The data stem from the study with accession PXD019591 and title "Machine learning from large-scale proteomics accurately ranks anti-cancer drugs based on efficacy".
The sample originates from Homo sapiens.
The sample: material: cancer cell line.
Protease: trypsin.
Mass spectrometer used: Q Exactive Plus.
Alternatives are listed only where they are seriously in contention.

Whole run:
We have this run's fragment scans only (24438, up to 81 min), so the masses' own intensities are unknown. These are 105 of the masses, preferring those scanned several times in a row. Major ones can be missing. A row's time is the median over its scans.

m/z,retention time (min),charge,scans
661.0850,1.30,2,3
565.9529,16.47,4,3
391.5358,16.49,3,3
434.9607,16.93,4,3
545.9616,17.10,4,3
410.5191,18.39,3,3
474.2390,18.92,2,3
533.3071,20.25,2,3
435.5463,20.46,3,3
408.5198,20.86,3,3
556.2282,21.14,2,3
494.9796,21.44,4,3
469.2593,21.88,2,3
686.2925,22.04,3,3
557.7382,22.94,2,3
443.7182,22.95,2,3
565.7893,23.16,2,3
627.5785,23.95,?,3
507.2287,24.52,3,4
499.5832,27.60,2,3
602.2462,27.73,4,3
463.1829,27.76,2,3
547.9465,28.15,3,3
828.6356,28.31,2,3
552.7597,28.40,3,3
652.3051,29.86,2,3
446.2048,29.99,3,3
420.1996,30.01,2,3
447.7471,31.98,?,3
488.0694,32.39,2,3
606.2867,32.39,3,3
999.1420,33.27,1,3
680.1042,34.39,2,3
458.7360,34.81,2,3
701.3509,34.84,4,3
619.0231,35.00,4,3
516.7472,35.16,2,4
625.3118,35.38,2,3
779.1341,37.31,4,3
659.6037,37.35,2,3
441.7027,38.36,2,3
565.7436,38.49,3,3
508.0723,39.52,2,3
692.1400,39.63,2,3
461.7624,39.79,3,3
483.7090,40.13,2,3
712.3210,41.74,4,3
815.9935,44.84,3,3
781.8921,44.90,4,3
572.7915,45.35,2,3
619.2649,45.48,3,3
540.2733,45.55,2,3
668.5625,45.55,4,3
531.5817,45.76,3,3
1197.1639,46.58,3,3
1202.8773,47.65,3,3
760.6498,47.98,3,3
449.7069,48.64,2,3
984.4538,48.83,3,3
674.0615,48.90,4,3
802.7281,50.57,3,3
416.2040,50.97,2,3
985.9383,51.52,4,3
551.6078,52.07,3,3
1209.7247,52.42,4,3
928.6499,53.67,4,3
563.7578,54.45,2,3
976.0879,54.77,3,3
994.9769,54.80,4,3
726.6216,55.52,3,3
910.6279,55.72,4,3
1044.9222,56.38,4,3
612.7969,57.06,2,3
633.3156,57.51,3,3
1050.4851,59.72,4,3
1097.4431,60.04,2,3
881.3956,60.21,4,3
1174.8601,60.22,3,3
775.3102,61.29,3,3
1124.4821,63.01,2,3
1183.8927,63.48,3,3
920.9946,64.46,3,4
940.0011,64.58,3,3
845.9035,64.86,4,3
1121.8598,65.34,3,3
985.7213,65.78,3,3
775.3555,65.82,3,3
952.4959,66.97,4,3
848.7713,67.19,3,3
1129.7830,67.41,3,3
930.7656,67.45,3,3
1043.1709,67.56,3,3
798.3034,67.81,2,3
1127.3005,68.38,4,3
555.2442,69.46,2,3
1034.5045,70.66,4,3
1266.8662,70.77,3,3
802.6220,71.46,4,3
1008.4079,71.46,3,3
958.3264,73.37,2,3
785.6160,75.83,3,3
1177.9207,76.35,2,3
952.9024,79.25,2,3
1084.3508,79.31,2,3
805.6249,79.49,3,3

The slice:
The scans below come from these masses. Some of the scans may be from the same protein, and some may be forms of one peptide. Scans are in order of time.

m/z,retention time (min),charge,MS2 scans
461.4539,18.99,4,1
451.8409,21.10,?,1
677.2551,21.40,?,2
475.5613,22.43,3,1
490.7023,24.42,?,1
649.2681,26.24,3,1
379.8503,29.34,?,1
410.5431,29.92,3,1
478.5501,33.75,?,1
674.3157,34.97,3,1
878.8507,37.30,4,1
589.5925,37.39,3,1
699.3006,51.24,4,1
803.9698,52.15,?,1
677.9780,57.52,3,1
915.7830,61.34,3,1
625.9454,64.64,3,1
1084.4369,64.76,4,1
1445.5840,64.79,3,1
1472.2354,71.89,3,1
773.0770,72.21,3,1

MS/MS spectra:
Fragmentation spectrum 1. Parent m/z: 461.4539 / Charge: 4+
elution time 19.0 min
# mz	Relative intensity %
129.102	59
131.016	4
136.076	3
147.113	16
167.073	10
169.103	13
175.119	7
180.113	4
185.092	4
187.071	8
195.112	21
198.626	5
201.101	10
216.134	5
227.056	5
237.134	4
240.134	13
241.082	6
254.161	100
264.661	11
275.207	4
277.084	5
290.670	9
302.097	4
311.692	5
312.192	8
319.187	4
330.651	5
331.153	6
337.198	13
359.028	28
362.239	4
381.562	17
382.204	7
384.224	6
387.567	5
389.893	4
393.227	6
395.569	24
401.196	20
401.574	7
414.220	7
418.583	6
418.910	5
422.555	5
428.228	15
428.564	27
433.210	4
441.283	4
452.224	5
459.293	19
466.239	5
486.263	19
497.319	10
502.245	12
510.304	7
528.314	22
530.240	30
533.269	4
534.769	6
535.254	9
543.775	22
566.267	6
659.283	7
Candidate: RPM(+15.99)EEDGEEKS(+79.97)PSKK [99%]
Source protein: Interleukin enhancer-binding factor 3 (ILF3, Q12906)
Peak annotations: y1-H2O (129.102), y1 (147.113), int(PS) (185.092), int(GE) (187.071), b3++ (201.101), int(SK) (216.134), b2-NH3 (237.134), b2 (254.161), y5-H3PO4++ (264.661), y2 (275.207), int(M(+15.99)E) (277.084), int(EDG) (302.097), b3-CH4SO (337.198), y3 (362.239), y7-H3PO4++ (393.227), b3 (401.196), y7-H2O++ (433.210), y4-H2O (441.283), y4 (459.293), b4-CH4SO (466.239), y9-H3PO4++ (486.263), a4 (502.245), y5-H3PO4 (528.314), b4 (530.240), y9++ (535.254), y10-H3PO4++ (543.775), b5 (659.283)

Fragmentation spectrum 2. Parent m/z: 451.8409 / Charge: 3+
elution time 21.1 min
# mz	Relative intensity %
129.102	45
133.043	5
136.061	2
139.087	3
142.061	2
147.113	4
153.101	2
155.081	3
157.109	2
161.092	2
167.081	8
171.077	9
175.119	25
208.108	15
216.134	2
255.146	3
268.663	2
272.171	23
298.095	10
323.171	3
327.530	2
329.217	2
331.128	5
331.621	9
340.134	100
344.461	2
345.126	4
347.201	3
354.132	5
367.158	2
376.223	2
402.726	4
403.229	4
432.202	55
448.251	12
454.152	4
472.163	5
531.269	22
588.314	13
Candidate: C(+57.02)HSSSS(+79.97)PVC(+57.02)PR [70%]; else C(+57.02)HSSS(+79.97)SPVC(+57.02)PR [30%]
Source protein: Ubiquitin carboxyl-terminal hydrolase 51 (USP51, Q70EK9)
Peak annotations (best match): a1 (133.043), y1-H2O (157.109), y1 (175.119), y2-NH3 (255.146), y2 (272.171), b2 (298.095), y3 (432.202), b4-H2O (454.152), b4 (472.163), y4 (531.269)

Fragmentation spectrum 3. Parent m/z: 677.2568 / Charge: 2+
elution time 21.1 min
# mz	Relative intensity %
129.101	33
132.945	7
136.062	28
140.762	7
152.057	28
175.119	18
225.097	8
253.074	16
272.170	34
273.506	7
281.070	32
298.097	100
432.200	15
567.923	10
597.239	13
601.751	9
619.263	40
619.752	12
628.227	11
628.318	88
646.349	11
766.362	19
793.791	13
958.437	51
Candidate: C(+57.02)HSSSS(+79.97)PVC(+57.02)PR [50%]; else C(+57.02)HSS(+79.97)SSPVC(+57.02)PR [20%]; else C(+57.02)HSSS(+79.97)SPVC(+57.02)PR [15%]; else C(+57.02)HS(+79.97)SSSPVC(+57.02)PR [15%]
Source protein: Ubiquitin carboxyl-terminal hydrolase 51 (USP51, Q70EK9)
Peak annotations (best match): y1 (175.119), int(HS) (225.097), y2 (272.170), b2 (298.097), y3 (432.200), y10++ (597.239), y5 (628.318), y9-H3PO4 (958.437)

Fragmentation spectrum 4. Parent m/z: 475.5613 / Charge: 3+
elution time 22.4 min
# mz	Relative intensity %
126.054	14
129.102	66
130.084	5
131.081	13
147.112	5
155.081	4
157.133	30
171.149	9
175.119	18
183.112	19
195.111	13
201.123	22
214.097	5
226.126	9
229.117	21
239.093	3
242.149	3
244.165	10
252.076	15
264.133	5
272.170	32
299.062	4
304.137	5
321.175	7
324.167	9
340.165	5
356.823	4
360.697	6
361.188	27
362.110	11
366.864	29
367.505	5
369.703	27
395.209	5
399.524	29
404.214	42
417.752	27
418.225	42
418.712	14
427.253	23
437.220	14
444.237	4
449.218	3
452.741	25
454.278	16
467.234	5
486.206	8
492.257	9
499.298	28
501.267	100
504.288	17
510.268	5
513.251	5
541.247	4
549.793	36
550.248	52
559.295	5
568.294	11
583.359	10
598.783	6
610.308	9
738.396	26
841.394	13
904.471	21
Candidate: LDPPPS(+79.97)PHSNRK [99%]
Source protein: Arf-GAP with GTPase, ANK repeat and PH domain-containing protein 3 (AGAP3, Q96P47)
Peak annotations: y1-H2O (129.102), y1-NH3 (130.084), y1 (147.112), int(PP) (195.111), a2 (201.123), b2 (229.117), y5++ (321.175), y6-H2O++ (360.697), y6-NH3++ (361.188), int(PPS(+79.97)) (362.110), y6++ (369.703), y10+++ (399.524), y7-H3PO4++ (404.214), y8-H3PO4++ (452.741), y9-H3PO4++ (501.267), y4 (504.288), y9-H2O++ (541.247), y10-H3PO4++ (549.793), y9++ (550.248), y10++ (598.783), y6 (738.396), y8-H3PO4 (904.471)

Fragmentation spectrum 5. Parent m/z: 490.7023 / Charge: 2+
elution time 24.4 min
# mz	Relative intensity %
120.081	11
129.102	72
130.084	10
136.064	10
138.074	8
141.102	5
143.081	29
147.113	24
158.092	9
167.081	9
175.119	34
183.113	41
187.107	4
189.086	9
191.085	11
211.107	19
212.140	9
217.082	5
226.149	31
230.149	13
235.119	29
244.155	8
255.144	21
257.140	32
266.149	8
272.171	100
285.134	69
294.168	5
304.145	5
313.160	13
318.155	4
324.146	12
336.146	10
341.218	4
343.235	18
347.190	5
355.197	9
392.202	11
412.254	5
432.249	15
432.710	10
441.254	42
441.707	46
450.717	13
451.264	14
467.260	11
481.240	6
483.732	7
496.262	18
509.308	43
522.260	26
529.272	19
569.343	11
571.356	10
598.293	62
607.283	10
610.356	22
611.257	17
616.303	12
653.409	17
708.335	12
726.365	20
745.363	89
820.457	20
Candidate: HFS(+79.97)QEPR [99%]
Source protein: Pleckstrin homology domain-containing family M member 1 (PLEKHM1, Q9Y4G2)
Peak annotations: imm. F (120.081), y1-NH3 (158.092), y1 (175.119), y2-NH3 (255.144), a2 (257.140), y2 (272.171), b2 (285.134), precursor-H3PO4++ (441.707), y4 (529.272), y5-H3PO4 (598.293), b5-H3PO4 (611.257), y6-H3PO4 (745.363)

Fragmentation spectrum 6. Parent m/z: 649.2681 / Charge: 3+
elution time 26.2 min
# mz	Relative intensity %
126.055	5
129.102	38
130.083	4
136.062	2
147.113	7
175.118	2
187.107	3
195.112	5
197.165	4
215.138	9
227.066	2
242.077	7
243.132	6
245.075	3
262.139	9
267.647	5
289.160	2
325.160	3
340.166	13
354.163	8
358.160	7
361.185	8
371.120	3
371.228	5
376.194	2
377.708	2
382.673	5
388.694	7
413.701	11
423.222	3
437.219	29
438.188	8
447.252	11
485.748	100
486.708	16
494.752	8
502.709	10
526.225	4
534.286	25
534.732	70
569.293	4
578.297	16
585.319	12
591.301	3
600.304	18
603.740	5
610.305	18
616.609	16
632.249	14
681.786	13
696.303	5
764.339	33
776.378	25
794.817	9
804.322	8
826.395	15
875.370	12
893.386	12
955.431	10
Candidate: no confident match

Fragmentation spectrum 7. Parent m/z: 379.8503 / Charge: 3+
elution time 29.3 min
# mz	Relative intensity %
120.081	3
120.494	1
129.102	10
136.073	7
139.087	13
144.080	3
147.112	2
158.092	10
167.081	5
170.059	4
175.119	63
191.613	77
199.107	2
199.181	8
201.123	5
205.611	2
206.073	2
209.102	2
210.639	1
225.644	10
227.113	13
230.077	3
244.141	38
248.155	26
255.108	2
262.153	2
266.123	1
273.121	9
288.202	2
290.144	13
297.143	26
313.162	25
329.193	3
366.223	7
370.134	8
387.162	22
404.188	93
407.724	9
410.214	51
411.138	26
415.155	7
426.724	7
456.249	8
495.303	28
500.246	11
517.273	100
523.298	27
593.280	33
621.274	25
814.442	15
Candidate: SRS(+79.97)PLLNDR [98%]
Source protein: Serine/threonine-protein kinase PRP4 homolog (PRP4K, Q13523)
Peak annotations: y1-NH3 (158.092), y1 (175.119), b4-H3PO4++ (205.611), b3++ (206.073), b2-NH3 (227.113), int(ND) (230.077), b2 (244.141), b5-H3PO4++ (262.153), y2-NH3 (273.121), y2 (290.144), b3-H3PO4 (313.162), y3-NH3 (387.162), y3 (404.188), b4-H3PO4 (410.214), b3 (411.138), y4-NH3 (500.246), y4 (517.273), b5-H3PO4 (523.298), a5 (593.280), b5 (621.274)

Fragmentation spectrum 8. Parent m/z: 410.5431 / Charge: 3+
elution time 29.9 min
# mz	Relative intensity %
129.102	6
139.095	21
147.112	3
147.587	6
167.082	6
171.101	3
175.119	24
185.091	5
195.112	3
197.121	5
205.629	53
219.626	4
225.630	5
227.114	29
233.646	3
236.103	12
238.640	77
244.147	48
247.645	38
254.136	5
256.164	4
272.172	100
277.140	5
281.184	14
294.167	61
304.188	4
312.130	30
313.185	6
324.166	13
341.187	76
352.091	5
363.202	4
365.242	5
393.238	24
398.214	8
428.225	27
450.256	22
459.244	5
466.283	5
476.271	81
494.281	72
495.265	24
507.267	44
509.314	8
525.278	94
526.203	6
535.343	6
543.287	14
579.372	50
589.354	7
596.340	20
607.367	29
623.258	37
Candidate: RHVTLPSS(+79.97)PR [95%]
Source protein: E3 ubiquitin-protein ligase UBR4 (UBR4, Q5T4S7)
Peak annotations: b2++ (147.587), int(PS-H2O) (167.082), y3-H3PO4++ (171.101), y1 (175.119), int(PS) (185.091), b3++ (197.121), b4-H2O++ (238.640), b4++ (247.645), y2 (272.172), b2-NH3 (277.140), b2 (294.167), b5++ (304.188), y5++ (312.130), int(PSS(+79.97)) (352.091), a3 (365.242), b3 (393.238), y4-H3PO4 (428.225), b4-H2O (476.271), b4 (494.281), y5-H3PO4 (525.278), y4 (526.203), a5 (579.372), b5-H2O (589.354), b5 (607.367), y5 (623.258)

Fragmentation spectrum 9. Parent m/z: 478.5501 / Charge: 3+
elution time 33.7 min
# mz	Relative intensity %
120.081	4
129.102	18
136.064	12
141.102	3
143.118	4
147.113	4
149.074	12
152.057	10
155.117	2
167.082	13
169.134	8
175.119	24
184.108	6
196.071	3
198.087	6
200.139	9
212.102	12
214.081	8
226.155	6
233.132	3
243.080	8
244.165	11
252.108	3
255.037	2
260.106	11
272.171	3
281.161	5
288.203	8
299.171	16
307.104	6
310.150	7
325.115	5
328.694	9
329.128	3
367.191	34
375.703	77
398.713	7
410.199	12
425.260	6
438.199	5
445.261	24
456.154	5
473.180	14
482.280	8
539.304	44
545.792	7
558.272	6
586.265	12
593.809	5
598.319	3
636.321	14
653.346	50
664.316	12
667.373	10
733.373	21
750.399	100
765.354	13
Candidate: MQS(+79.97)SGIPNGGHIR [65%]; else MQSS(+79.97)GIPNGGHIR [35%]
Source protein: E3 ubiquitin-protein ligase UBR4 (UBR4, Q5T4S7)
Peak annotations (best match): y1 (175.119), int(PN-CO) (184.108), int(PN) (212.102), y4-NH3++ (233.132), b2-NH3 (243.080), int(GGH) (252.108), int(S(+79.97)S) (255.037), b2 (260.106), y2 (288.203), b3-H3PO4 (329.128), y7-NH3++ (367.191), y7++ (375.703), y3 (425.260), b5-H3PO4 (473.180), y4 (482.280), y5 (539.304), b6-H3PO4 (586.265), y6-NH3 (636.321), y6 (653.346), y7-NH3 (733.373), y7 (750.399)

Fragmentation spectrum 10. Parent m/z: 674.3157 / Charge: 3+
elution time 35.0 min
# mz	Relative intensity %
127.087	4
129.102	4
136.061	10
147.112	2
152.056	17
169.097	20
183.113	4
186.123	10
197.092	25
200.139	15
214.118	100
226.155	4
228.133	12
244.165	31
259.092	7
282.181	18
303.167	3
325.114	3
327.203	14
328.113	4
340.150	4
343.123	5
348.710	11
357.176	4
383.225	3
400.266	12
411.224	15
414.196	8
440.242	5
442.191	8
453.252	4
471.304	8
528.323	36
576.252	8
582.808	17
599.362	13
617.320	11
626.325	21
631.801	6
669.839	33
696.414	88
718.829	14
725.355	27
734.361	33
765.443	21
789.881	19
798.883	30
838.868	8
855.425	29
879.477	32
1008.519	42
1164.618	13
Candidate: VNLEESSGVENS(+79.97)PAGARPK [99%]
Source protein: Sec1 family domain-containing protein 1 (SCFD1, Q8WVM8)
Peak annotations: y1-H2O (129.102), y1 (147.112), int(PA) (169.097), a2 (186.123), b2-NH3 (197.092), int(NL-CO) (200.139), b2 (214.118), y2-H2O (226.155), int(NL) (228.133), y2 (244.165), int(EE) (259.092), b3 (327.203), y7++ (348.710), int(NLE) (357.176), y8-H3PO4++ (383.225), y3 (400.266), y9-H3PO4++ (440.242), y4 (471.304), y5 (528.323), y12-H3PO4++ (582.808), y6 (599.362), y13-H3PO4++ (626.325), y12++ (631.801), y14-H3PO4++ (669.839), y7 (696.414), y14++ (718.829), y15-H3PO4++ (734.361), y16-H3PO4++ (798.883), y16-H2O++ (838.868), y17-H3PO4++ (855.425), y9-H3PO4 (879.477), y10-H3PO4 (1008.519), y12-H3PO4 (1164.618)

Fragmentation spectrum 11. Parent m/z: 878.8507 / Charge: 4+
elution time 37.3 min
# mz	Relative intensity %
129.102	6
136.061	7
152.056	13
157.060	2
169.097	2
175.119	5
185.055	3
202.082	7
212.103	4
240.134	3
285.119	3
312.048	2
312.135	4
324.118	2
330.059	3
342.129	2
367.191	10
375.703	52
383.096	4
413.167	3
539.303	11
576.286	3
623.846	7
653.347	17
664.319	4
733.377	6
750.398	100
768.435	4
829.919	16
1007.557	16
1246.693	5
Candidate: SNT(+79.97)PMGDKDDDDDDDADEKMQSSGIPNGGHIR [55%]
Source protein: E3 ubiquitin-protein ligase UBR4 (UBR4, Q5T4S7), if the peptide is right
Peak annotations: y1 (175.119), b2-NH3 (185.055), b2 (202.082), int(PN) (212.103), b3-H3PO4 (285.119), y7-NH3++ (367.191), y7++ (375.703), b3 (383.096), y5 (539.303), int(PNGGHI) (576.286), y6 (653.347), y7-NH3 (733.377), y7 (750.398)

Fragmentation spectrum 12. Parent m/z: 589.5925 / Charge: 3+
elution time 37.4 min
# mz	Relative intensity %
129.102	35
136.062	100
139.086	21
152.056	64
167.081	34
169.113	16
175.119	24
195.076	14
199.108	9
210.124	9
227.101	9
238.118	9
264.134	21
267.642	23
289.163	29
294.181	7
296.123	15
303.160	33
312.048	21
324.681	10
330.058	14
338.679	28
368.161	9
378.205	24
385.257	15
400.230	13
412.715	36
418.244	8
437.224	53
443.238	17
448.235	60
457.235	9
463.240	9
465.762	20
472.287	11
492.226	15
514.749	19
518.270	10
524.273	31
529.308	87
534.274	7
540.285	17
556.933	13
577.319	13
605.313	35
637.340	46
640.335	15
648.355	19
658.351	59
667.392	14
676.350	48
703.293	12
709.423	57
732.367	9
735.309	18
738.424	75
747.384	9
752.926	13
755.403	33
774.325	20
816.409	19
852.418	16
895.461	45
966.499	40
Candidate: GRGPS(+79.97)PAAAS(+79.97)PEGSPLR [99%]
Source protein: GEM-interacting protein (GMIP, Q9P107)
Peak annotations: y1 (175.119), int(PE-CO) (199.108), int(PE) (227.101), b6-H3PO4++ (267.642), b7-H3PO4++ (303.160), b8-H3PO4++ (338.679), y7++ (378.205), y3 (385.257), y8-H3PO4++ (412.715), b5-H3PO4 (437.224), y9-H3PO4++ (448.235), y4 (472.287), y5 (529.308), b6-H3PO4 (534.274), precursor-H3PO4+++ (556.933), b7-H3PO4 (605.313), y6-H2O (640.335), y6 (658.351), b8-H3PO4 (676.350), b7 (703.293), b9-H3PO4 (747.384), y7 (755.403), b8 (774.325), y9-H3PO4 (895.461), y10-H3PO4 (966.499)

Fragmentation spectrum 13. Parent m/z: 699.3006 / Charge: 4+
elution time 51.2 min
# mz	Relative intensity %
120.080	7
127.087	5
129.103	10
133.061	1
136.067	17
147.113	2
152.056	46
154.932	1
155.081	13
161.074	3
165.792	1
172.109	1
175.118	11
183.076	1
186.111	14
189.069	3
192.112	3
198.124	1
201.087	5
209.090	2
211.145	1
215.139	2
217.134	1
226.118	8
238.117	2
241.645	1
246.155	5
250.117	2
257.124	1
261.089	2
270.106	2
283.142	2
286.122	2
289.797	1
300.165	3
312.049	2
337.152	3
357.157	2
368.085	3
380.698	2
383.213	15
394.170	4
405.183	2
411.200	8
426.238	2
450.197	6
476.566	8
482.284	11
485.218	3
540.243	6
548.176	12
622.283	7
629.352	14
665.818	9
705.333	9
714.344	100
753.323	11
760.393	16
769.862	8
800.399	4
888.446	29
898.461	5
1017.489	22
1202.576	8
Candidate: AES(+79.97)PTPGMAQGMEPGAGQEGAMFVHAR [95%]
Source protein: Vacuolar fusion protein MON1 homolog A (MON1A, Q86VX9)
Peak annotations: imm. F (120.080), int(PG-CO) (127.087), int(PG) (155.081), int(GM-CO) (161.074), y1 (175.118), b2-H2O (183.076), int(GM) (189.069), y3++ (192.112), b2 (201.087), int(PGA) (226.118), y4++ (241.645), y2 (246.155), int(AQG) (257.124), int(ME) (261.089), b3-H3PO4 (270.106), int(PGM) (286.122), int(PGMA) (357.157), b3 (368.085), y6++ (380.698), y3 (383.213), int(PGAGQ) (411.200), y14+++ (476.566), y4 (482.284), int(PGMAQ) (485.218), int(PGAGQE) (540.243), b5-H2O (548.176), b7-H3PO4 (622.283), y5 (629.352), y13++ (665.818), y14-H2O++ (705.333), y14++ (714.344), b8-H3PO4 (753.323), y6 (760.393), y15-H2O++ (769.862), y8 (888.446), y9 (1017.489), y11 (1202.576)

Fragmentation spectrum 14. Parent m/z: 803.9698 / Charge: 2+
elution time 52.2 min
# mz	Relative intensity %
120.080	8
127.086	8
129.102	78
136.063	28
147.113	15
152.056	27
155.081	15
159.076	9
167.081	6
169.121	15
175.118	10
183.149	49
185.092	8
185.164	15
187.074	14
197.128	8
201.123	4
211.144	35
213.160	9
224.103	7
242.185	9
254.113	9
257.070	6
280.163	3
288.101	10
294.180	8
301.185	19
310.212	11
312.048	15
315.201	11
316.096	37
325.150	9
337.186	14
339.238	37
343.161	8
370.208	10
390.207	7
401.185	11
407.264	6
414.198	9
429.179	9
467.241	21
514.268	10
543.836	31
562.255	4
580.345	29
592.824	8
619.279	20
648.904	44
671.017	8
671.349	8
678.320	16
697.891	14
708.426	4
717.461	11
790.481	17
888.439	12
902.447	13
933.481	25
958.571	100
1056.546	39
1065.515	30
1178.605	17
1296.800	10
Candidate: LVPIKPAPLPLS(+79.97)PGK [99%]
Source protein: Transcription factor Sp2 (SP2, Q02086)
Peak annotations: y1-H2O (129.102), y1 (147.113), a2 (185.164), b2 (213.160), y3 (301.185), b3 (310.212), int(PIK) (339.238), y4-H3PO4 (370.208), y11-H3PO4++ (543.836), y6-H3PO4 (580.345), y11++ (592.824), y13-H3PO4++ (648.904), y6 (678.320), y13++ (697.891), y8-H3PO4 (790.481), y10-H3PO4 (958.571), y10 (1056.546), y13-H3PO4 (1296.800)

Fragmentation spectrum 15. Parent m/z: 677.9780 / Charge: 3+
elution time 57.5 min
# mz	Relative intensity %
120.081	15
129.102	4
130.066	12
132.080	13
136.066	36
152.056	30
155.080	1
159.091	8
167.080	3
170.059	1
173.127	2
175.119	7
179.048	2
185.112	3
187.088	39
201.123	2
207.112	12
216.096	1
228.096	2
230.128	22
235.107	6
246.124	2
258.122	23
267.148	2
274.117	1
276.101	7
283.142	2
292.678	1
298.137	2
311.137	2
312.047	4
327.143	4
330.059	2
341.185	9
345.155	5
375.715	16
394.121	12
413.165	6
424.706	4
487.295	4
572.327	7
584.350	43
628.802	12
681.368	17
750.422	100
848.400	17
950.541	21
Candidate: AWSFYDDVTVPS(+79.97)PPSKR [90%]
Source protein: RNA N(6)-adenosine-methyltransferase METTL16 (METTL16, Q86W50)
Peak annotations: imm. F (120.081), imm. W (159.091), int(VT-CO) (173.127), y1 (175.119), int(VT) (201.123), int(SF-CO) (207.112), a2 (230.128), int(SF) (235.107), int(WS-CO) (246.124), b2 (258.122), int(WS) (274.117), int(FY-CO) (283.142), y5++ (292.678), int(FY) (311.137), b3-H2O (327.143), b3 (345.155), y7-H3PO4++ (375.715), int(YDD) (394.121), y7++ (424.706), y4 (487.295), y5 (584.350), y7-H3PO4 (750.422), y7 (848.400), y9-H3PO4 (950.541)

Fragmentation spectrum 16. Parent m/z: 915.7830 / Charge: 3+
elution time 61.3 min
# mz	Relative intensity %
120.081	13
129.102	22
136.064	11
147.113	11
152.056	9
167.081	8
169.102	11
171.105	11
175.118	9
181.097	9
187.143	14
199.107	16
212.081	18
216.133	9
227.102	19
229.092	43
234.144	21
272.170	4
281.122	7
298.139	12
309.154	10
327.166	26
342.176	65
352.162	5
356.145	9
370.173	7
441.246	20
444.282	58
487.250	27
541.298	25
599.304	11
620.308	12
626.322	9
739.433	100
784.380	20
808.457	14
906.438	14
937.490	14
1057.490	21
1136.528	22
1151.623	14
Candidate: NNLVNASDTGAPTQLLTES(+79.97)PPTPLSK [98%]
Source protein: Transcription factor Sp2 (SP2, Q02086)
Peak annotations: y1-H2O (129.102), y1 (147.113), int(PT-H2O) (181.097), int(PT) (199.107), y2-H2O (216.133), b2 (229.092), y2 (234.144), int(PTQ-H2O) (309.154), int(PTQ) (327.166), b3 (342.176), b4 (441.246), y4 (444.282), b6 (626.322), y7 (739.433), y8-H3PO4 (808.457), y8 (906.438), y9-H3PO4 (937.490), b11 (1057.490), y10 (1136.528), y11-H3PO4 (1151.623)

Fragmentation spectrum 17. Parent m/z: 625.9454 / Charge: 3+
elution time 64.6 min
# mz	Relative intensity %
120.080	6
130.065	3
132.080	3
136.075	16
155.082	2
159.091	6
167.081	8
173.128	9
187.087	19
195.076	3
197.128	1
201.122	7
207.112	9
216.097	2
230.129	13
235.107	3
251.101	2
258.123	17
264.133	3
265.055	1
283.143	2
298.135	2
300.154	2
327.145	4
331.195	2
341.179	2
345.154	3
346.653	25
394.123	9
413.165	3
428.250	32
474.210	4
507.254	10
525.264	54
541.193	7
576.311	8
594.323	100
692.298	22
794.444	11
Relative to scan 15, this peptide measures about 156.10 Da lighter. The peaks in common include that scan's b2 and b3. Moved by the same mass, divided by the ion's charge: scan 15's y4 to 331.195 (y3 here), y5 to 428.250 (y4 here), y7 to 692.298 (y6 here), y7++ to 346.653 (y6++ here).
Candidate: AWSFYDDVTVPS(+79.97)PPSK [90%]
Source protein: RNA N(6)-adenosine-methyltransferase METTL16 (METTL16, Q86W50)
Peak annotations: imm. F (120.080), imm. Y (136.075), imm. W (159.091), int(VT-CO) (173.128), int(VP) (197.128), int(VT) (201.122), int(SF-CO) (207.112), a2 (230.129), int(SF) (235.107), b2 (258.123), int(PS(+79.97)) (265.055), b3-H2O (327.145), y3 (331.195), b3 (345.154), y6++ (346.653), int(YDD) (394.123), y4 (428.250), b4-H2O (474.210), int(FYDD) (541.193), y6-H3PO4 (594.323), y6 (692.298), y8-H3PO4 (794.444)

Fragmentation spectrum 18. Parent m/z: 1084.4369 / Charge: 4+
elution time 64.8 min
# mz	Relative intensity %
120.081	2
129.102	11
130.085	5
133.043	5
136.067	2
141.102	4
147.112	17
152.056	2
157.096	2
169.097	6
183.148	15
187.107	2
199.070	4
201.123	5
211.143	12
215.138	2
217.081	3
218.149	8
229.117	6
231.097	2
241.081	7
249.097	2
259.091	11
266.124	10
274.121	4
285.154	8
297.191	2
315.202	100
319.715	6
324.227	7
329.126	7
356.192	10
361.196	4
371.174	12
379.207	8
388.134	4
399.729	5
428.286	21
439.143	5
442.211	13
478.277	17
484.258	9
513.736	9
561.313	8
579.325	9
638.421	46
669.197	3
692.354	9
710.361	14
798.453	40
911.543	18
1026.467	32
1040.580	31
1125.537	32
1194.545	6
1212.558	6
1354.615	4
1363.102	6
Candidate: HQIVTMSNDVSEEES(+79.97)EEEEEDS(+79.97)DEEEVELC(+57.02)PILPAK [60%]; else HQIVTMSNDVS(+79.97)EEES(+79.97)EEEEEDSDEEEVELC(+57.02)PILPAK [15%]; else HQIVTMSNDVS(+79.97)EEESEEEEEDS(+79.97)DEEEVELC(+57.02)PILPAK [10%]
Source protein: Nucleoplasmin-3 (NPM3, O75607)
Peak annotations (best match): y1-H2O (129.102), y1-NH3 (130.085), imm. C(cam) (133.043), int(PA-CO) (141.102), y1 (147.112), int(PA) (169.097), int(PI-CO) (183.148), int(VS) (187.107), int(SE-H2O) (199.070), y2-NH3 (201.123), int(PI) (211.143), int(SE) (217.081), y2 (218.149), int(EV) (229.117), int(EE-CO) (231.097), int(EE-H2O) (241.081), b2-NH3 (249.097), int(EE) (259.091), b2 (266.124), int(LC(+57.02)) (274.121), y3-H2O (297.191), y3 (315.202), y6++ (319.715), int(PIL) (324.227), b3-H2O (361.196), int(LC(+57.02)P) (371.174), b3 (379.207), int(EEE) (388.134), y7++ (399.729), y4 (428.286), b4 (478.277), int(LC(+57.02)PI) (484.258), b9++ (513.736), b5-H2O (561.313), b5 (579.325), y6 (638.421), b6-H2O (692.354), b6 (710.361), y7 (798.453), y8 (911.543), b9 (1026.467), y9 (1040.580), b10 (1125.537), b11-H2O (1194.545), b11 (1212.558)

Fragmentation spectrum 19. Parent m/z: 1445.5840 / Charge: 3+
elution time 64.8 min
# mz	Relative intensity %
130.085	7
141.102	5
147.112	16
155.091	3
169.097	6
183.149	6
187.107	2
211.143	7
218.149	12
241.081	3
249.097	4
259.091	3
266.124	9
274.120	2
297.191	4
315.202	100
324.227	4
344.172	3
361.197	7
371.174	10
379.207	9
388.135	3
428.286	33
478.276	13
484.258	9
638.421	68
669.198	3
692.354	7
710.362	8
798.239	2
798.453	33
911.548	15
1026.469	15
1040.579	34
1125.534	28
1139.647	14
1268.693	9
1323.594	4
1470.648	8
Candidate: HQIVTMSNDVSEEES(+79.97)EEEEEDS(+79.97)DEEEVELC(+57.02)PILPAK [75%]; else HQIVTMSNDVS(+79.97)EEESEEEEEDS(+79.97)DEEEVELC(+57.02)PILPAK [10%]; else HQIVTMSNDVS(+79.97)EEES(+79.97)EEEEEDSDEEEVELC(+57.02)PILPAK [5%]
Source protein: Nucleoplasmin-3 (NPM3, O75607)
Peak annotations (best match): y1-NH3 (130.085), int(PA-CO) (141.102), y1 (147.112), int(PA) (169.097), int(PI-CO) (183.149), int(VS) (187.107), int(PI) (211.143), y2 (218.149), int(EE-H2O) (241.081), b2-NH3 (249.097), int(EE) (259.091), b2 (266.124), int(LC(+57.02)) (274.120), y3-H2O (297.191), y3 (315.202), int(PIL) (324.227), b3-H2O (361.197), int(LC(+57.02)P) (371.174), b3 (379.207), int(EEE) (388.135), y4 (428.286), b4 (478.276), int(LC(+57.02)PI) (484.258), y6 (638.421), b6-H2O (692.354), b6 (710.362), y7 (798.453), b9 (1026.469), y9 (1040.579), b10 (1125.534), y10 (1139.647), y11 (1268.693), b12-H2O (1323.594), b13 (1470.648)

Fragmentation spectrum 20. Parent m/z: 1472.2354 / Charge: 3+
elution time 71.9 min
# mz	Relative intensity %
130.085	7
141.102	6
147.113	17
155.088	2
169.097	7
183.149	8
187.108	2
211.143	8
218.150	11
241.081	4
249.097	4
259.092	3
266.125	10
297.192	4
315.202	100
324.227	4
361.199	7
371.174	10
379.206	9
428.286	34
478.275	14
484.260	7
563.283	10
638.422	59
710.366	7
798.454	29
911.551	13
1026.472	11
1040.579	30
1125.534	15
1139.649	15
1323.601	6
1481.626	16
Candidate: HQIVTMSNDVS(+79.97)EEES(+79.97)EEEEEDS(+79.97)DEEEVELC(+57.02)PILPAK [75%]
Source protein: Nucleoplasmin-3 (NPM3, O75607), if the peptide is right
Peak annotations: y1-NH3 (130.085), int(PA-CO) (141.102), y1 (147.113), int(PA) (169.097), int(PI-CO) (183.149), int(PI) (211.143), y2 (218.150), int(EE-H2O) (241.081), b2-NH3 (249.097), int(EE) (259.092), b2 (266.125), y3-H2O (297.192), y3 (315.202), int(PIL) (324.227), b3-H2O (361.199), int(LC(+57.02)P) (371.174), b3 (379.206), y4 (428.286), b4 (478.275), int(LC(+57.02)PI) (484.260), y6 (638.422), b6 (710.366), y7 (798.454), b9 (1026.472), y9 (1040.579), b10 (1125.534), y10 (1139.649), b12-H3PO4 (1323.601)

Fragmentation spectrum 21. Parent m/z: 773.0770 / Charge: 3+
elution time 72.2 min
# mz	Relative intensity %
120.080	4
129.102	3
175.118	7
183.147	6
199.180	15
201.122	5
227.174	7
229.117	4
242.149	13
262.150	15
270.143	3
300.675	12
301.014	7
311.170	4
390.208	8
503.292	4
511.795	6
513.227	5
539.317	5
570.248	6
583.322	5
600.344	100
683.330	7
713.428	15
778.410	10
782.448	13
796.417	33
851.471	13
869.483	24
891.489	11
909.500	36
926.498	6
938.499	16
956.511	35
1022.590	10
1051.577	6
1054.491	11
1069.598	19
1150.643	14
Candidate: LLGPSAAADILQLSSS(+79.97)LPLQSR [85%]; else LLGPSAAADILQLSS(+79.97)SLPLQSR [10%]
Source protein: E3 ubiquitin-protein ligase HUWE1 (HUWE1, Q7Z6Z7)
Peak annotations (best match): y1 (175.118), a2 (199.180), int(LS) (201.122), b2 (227.174), int(DI) (229.117), int(LQ) (242.149), y2 (262.150), y5++ (300.675), y3 (390.208), y4 (503.292), int(PSAAAD) (513.227), b6 (539.317), y5-NH3 (583.322), y5 (600.344), y6 (713.428), b9-H2O (778.410), y7-H3PO4 (782.448), b9 (796.417), y8-H3PO4 (869.483), b10-H2O (891.489), b10 (909.500), y9-H3PO4 (956.511), b11 (1022.590), y9 (1054.491), y10-H3PO4 (1069.598), b12 (1150.643)

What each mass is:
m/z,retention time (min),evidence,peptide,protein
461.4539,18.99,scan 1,RPM(+15.99)EEDGEEKS(+79.97)PSKK,ILF3
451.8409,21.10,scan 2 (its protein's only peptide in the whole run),C(+57.02)HSSSS(+79.97)PVC(+57.02)PR (site uncertain),USP51 (rests on one peptide)
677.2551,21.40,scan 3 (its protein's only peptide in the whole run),C(+57.02)HSSSS(+79.97)PVC(+57.02)PR (site uncertain),USP51 (rests on one peptide)
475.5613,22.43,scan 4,LDPPPS(+79.97)PHSNRK,AGAP3
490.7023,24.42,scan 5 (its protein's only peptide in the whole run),HFS(+79.97)QEPR,PLEKHM1 (rests on one peptide)
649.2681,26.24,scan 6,unlabelled,-
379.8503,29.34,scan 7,SRS(+79.97)PLLNDR,PRP4K
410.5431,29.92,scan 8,RHVTLPSS(+79.97)PR,UBR4
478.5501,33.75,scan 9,MQS(+79.97)SGIPNGGHIR (site uncertain),UBR4
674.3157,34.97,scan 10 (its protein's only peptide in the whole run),VNLEESSGVENS(+79.97)PAGARPK,SCFD1 (rests on one peptide)
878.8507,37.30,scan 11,SNT(+79.97)PMGDKDDDDDDDADEKMQSSGIPNGGHIR (uncertain),"UBR4, if the peptide is right"
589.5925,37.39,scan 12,GRGPS(+79.97)PAAAS(+79.97)PEGSPLR,GMIP
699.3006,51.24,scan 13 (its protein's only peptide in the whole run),AES(+79.97)PTPGMAQGMEPGAGQEGAMFVHAR,MON1A (rests on one peptide)
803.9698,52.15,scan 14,LVPIKPAPLPLS(+79.97)PGK,SP2
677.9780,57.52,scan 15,AWSFYDDVTVPS(+79.97)PPSKR,METTL16
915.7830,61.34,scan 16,NNLVNASDTGAPTQLLTES(+79.97)PPTPLSK,SP2
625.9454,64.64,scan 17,AWSFYDDVTVPS(+79.97)PPSK,METTL16
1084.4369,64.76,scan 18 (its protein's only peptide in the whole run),HQIVTMSNDVSEEES(+79.97)EEEEEDS(+79.97)DEEEVELC(+57.02)PILPAK (site uncertain),NPM3 (rests on one peptide)
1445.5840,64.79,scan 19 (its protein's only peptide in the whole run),HQIVTMSNDVSEEES(+79.97)EEEEEDS(+79.97)DEEEVELC(+57.02)PILPAK (site uncertain),NPM3 (rests on one peptide)
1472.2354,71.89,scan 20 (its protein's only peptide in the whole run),HQIVTMSNDVS(+79.97)EEES(+79.97)EEEEEDS(+79.97)DEEEVELC(+57.02)PILPAK (uncertain),"NPM3, if the peptide is right (rests on one peptide)"
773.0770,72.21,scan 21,LLGPSAAADILQLSSS(+79.97)LPLQSR (site uncertain),HUWE1

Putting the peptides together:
- Scans 8 and 9: 2 peptides of E3 ubiquitin-protein ligase UBR4 (UBR4, Q5T4S7). These scans cover residues 2712-2721 and 2741-2753 of its 5183 residues. Scan 11 may belong here too.
- Scans 14 and 16: 2 peptides of Transcription factor Sp2 (SP2, Q02086). These scans cover residues 67-81 and 217-242 of its 613 residues.
- Scans 15 and 17: 2 peptides of RNA N(6)-adenosine-methyltransferase METTL16 (METTL16, Q86W50). These scans cover residues 286-302 of its 562 residues.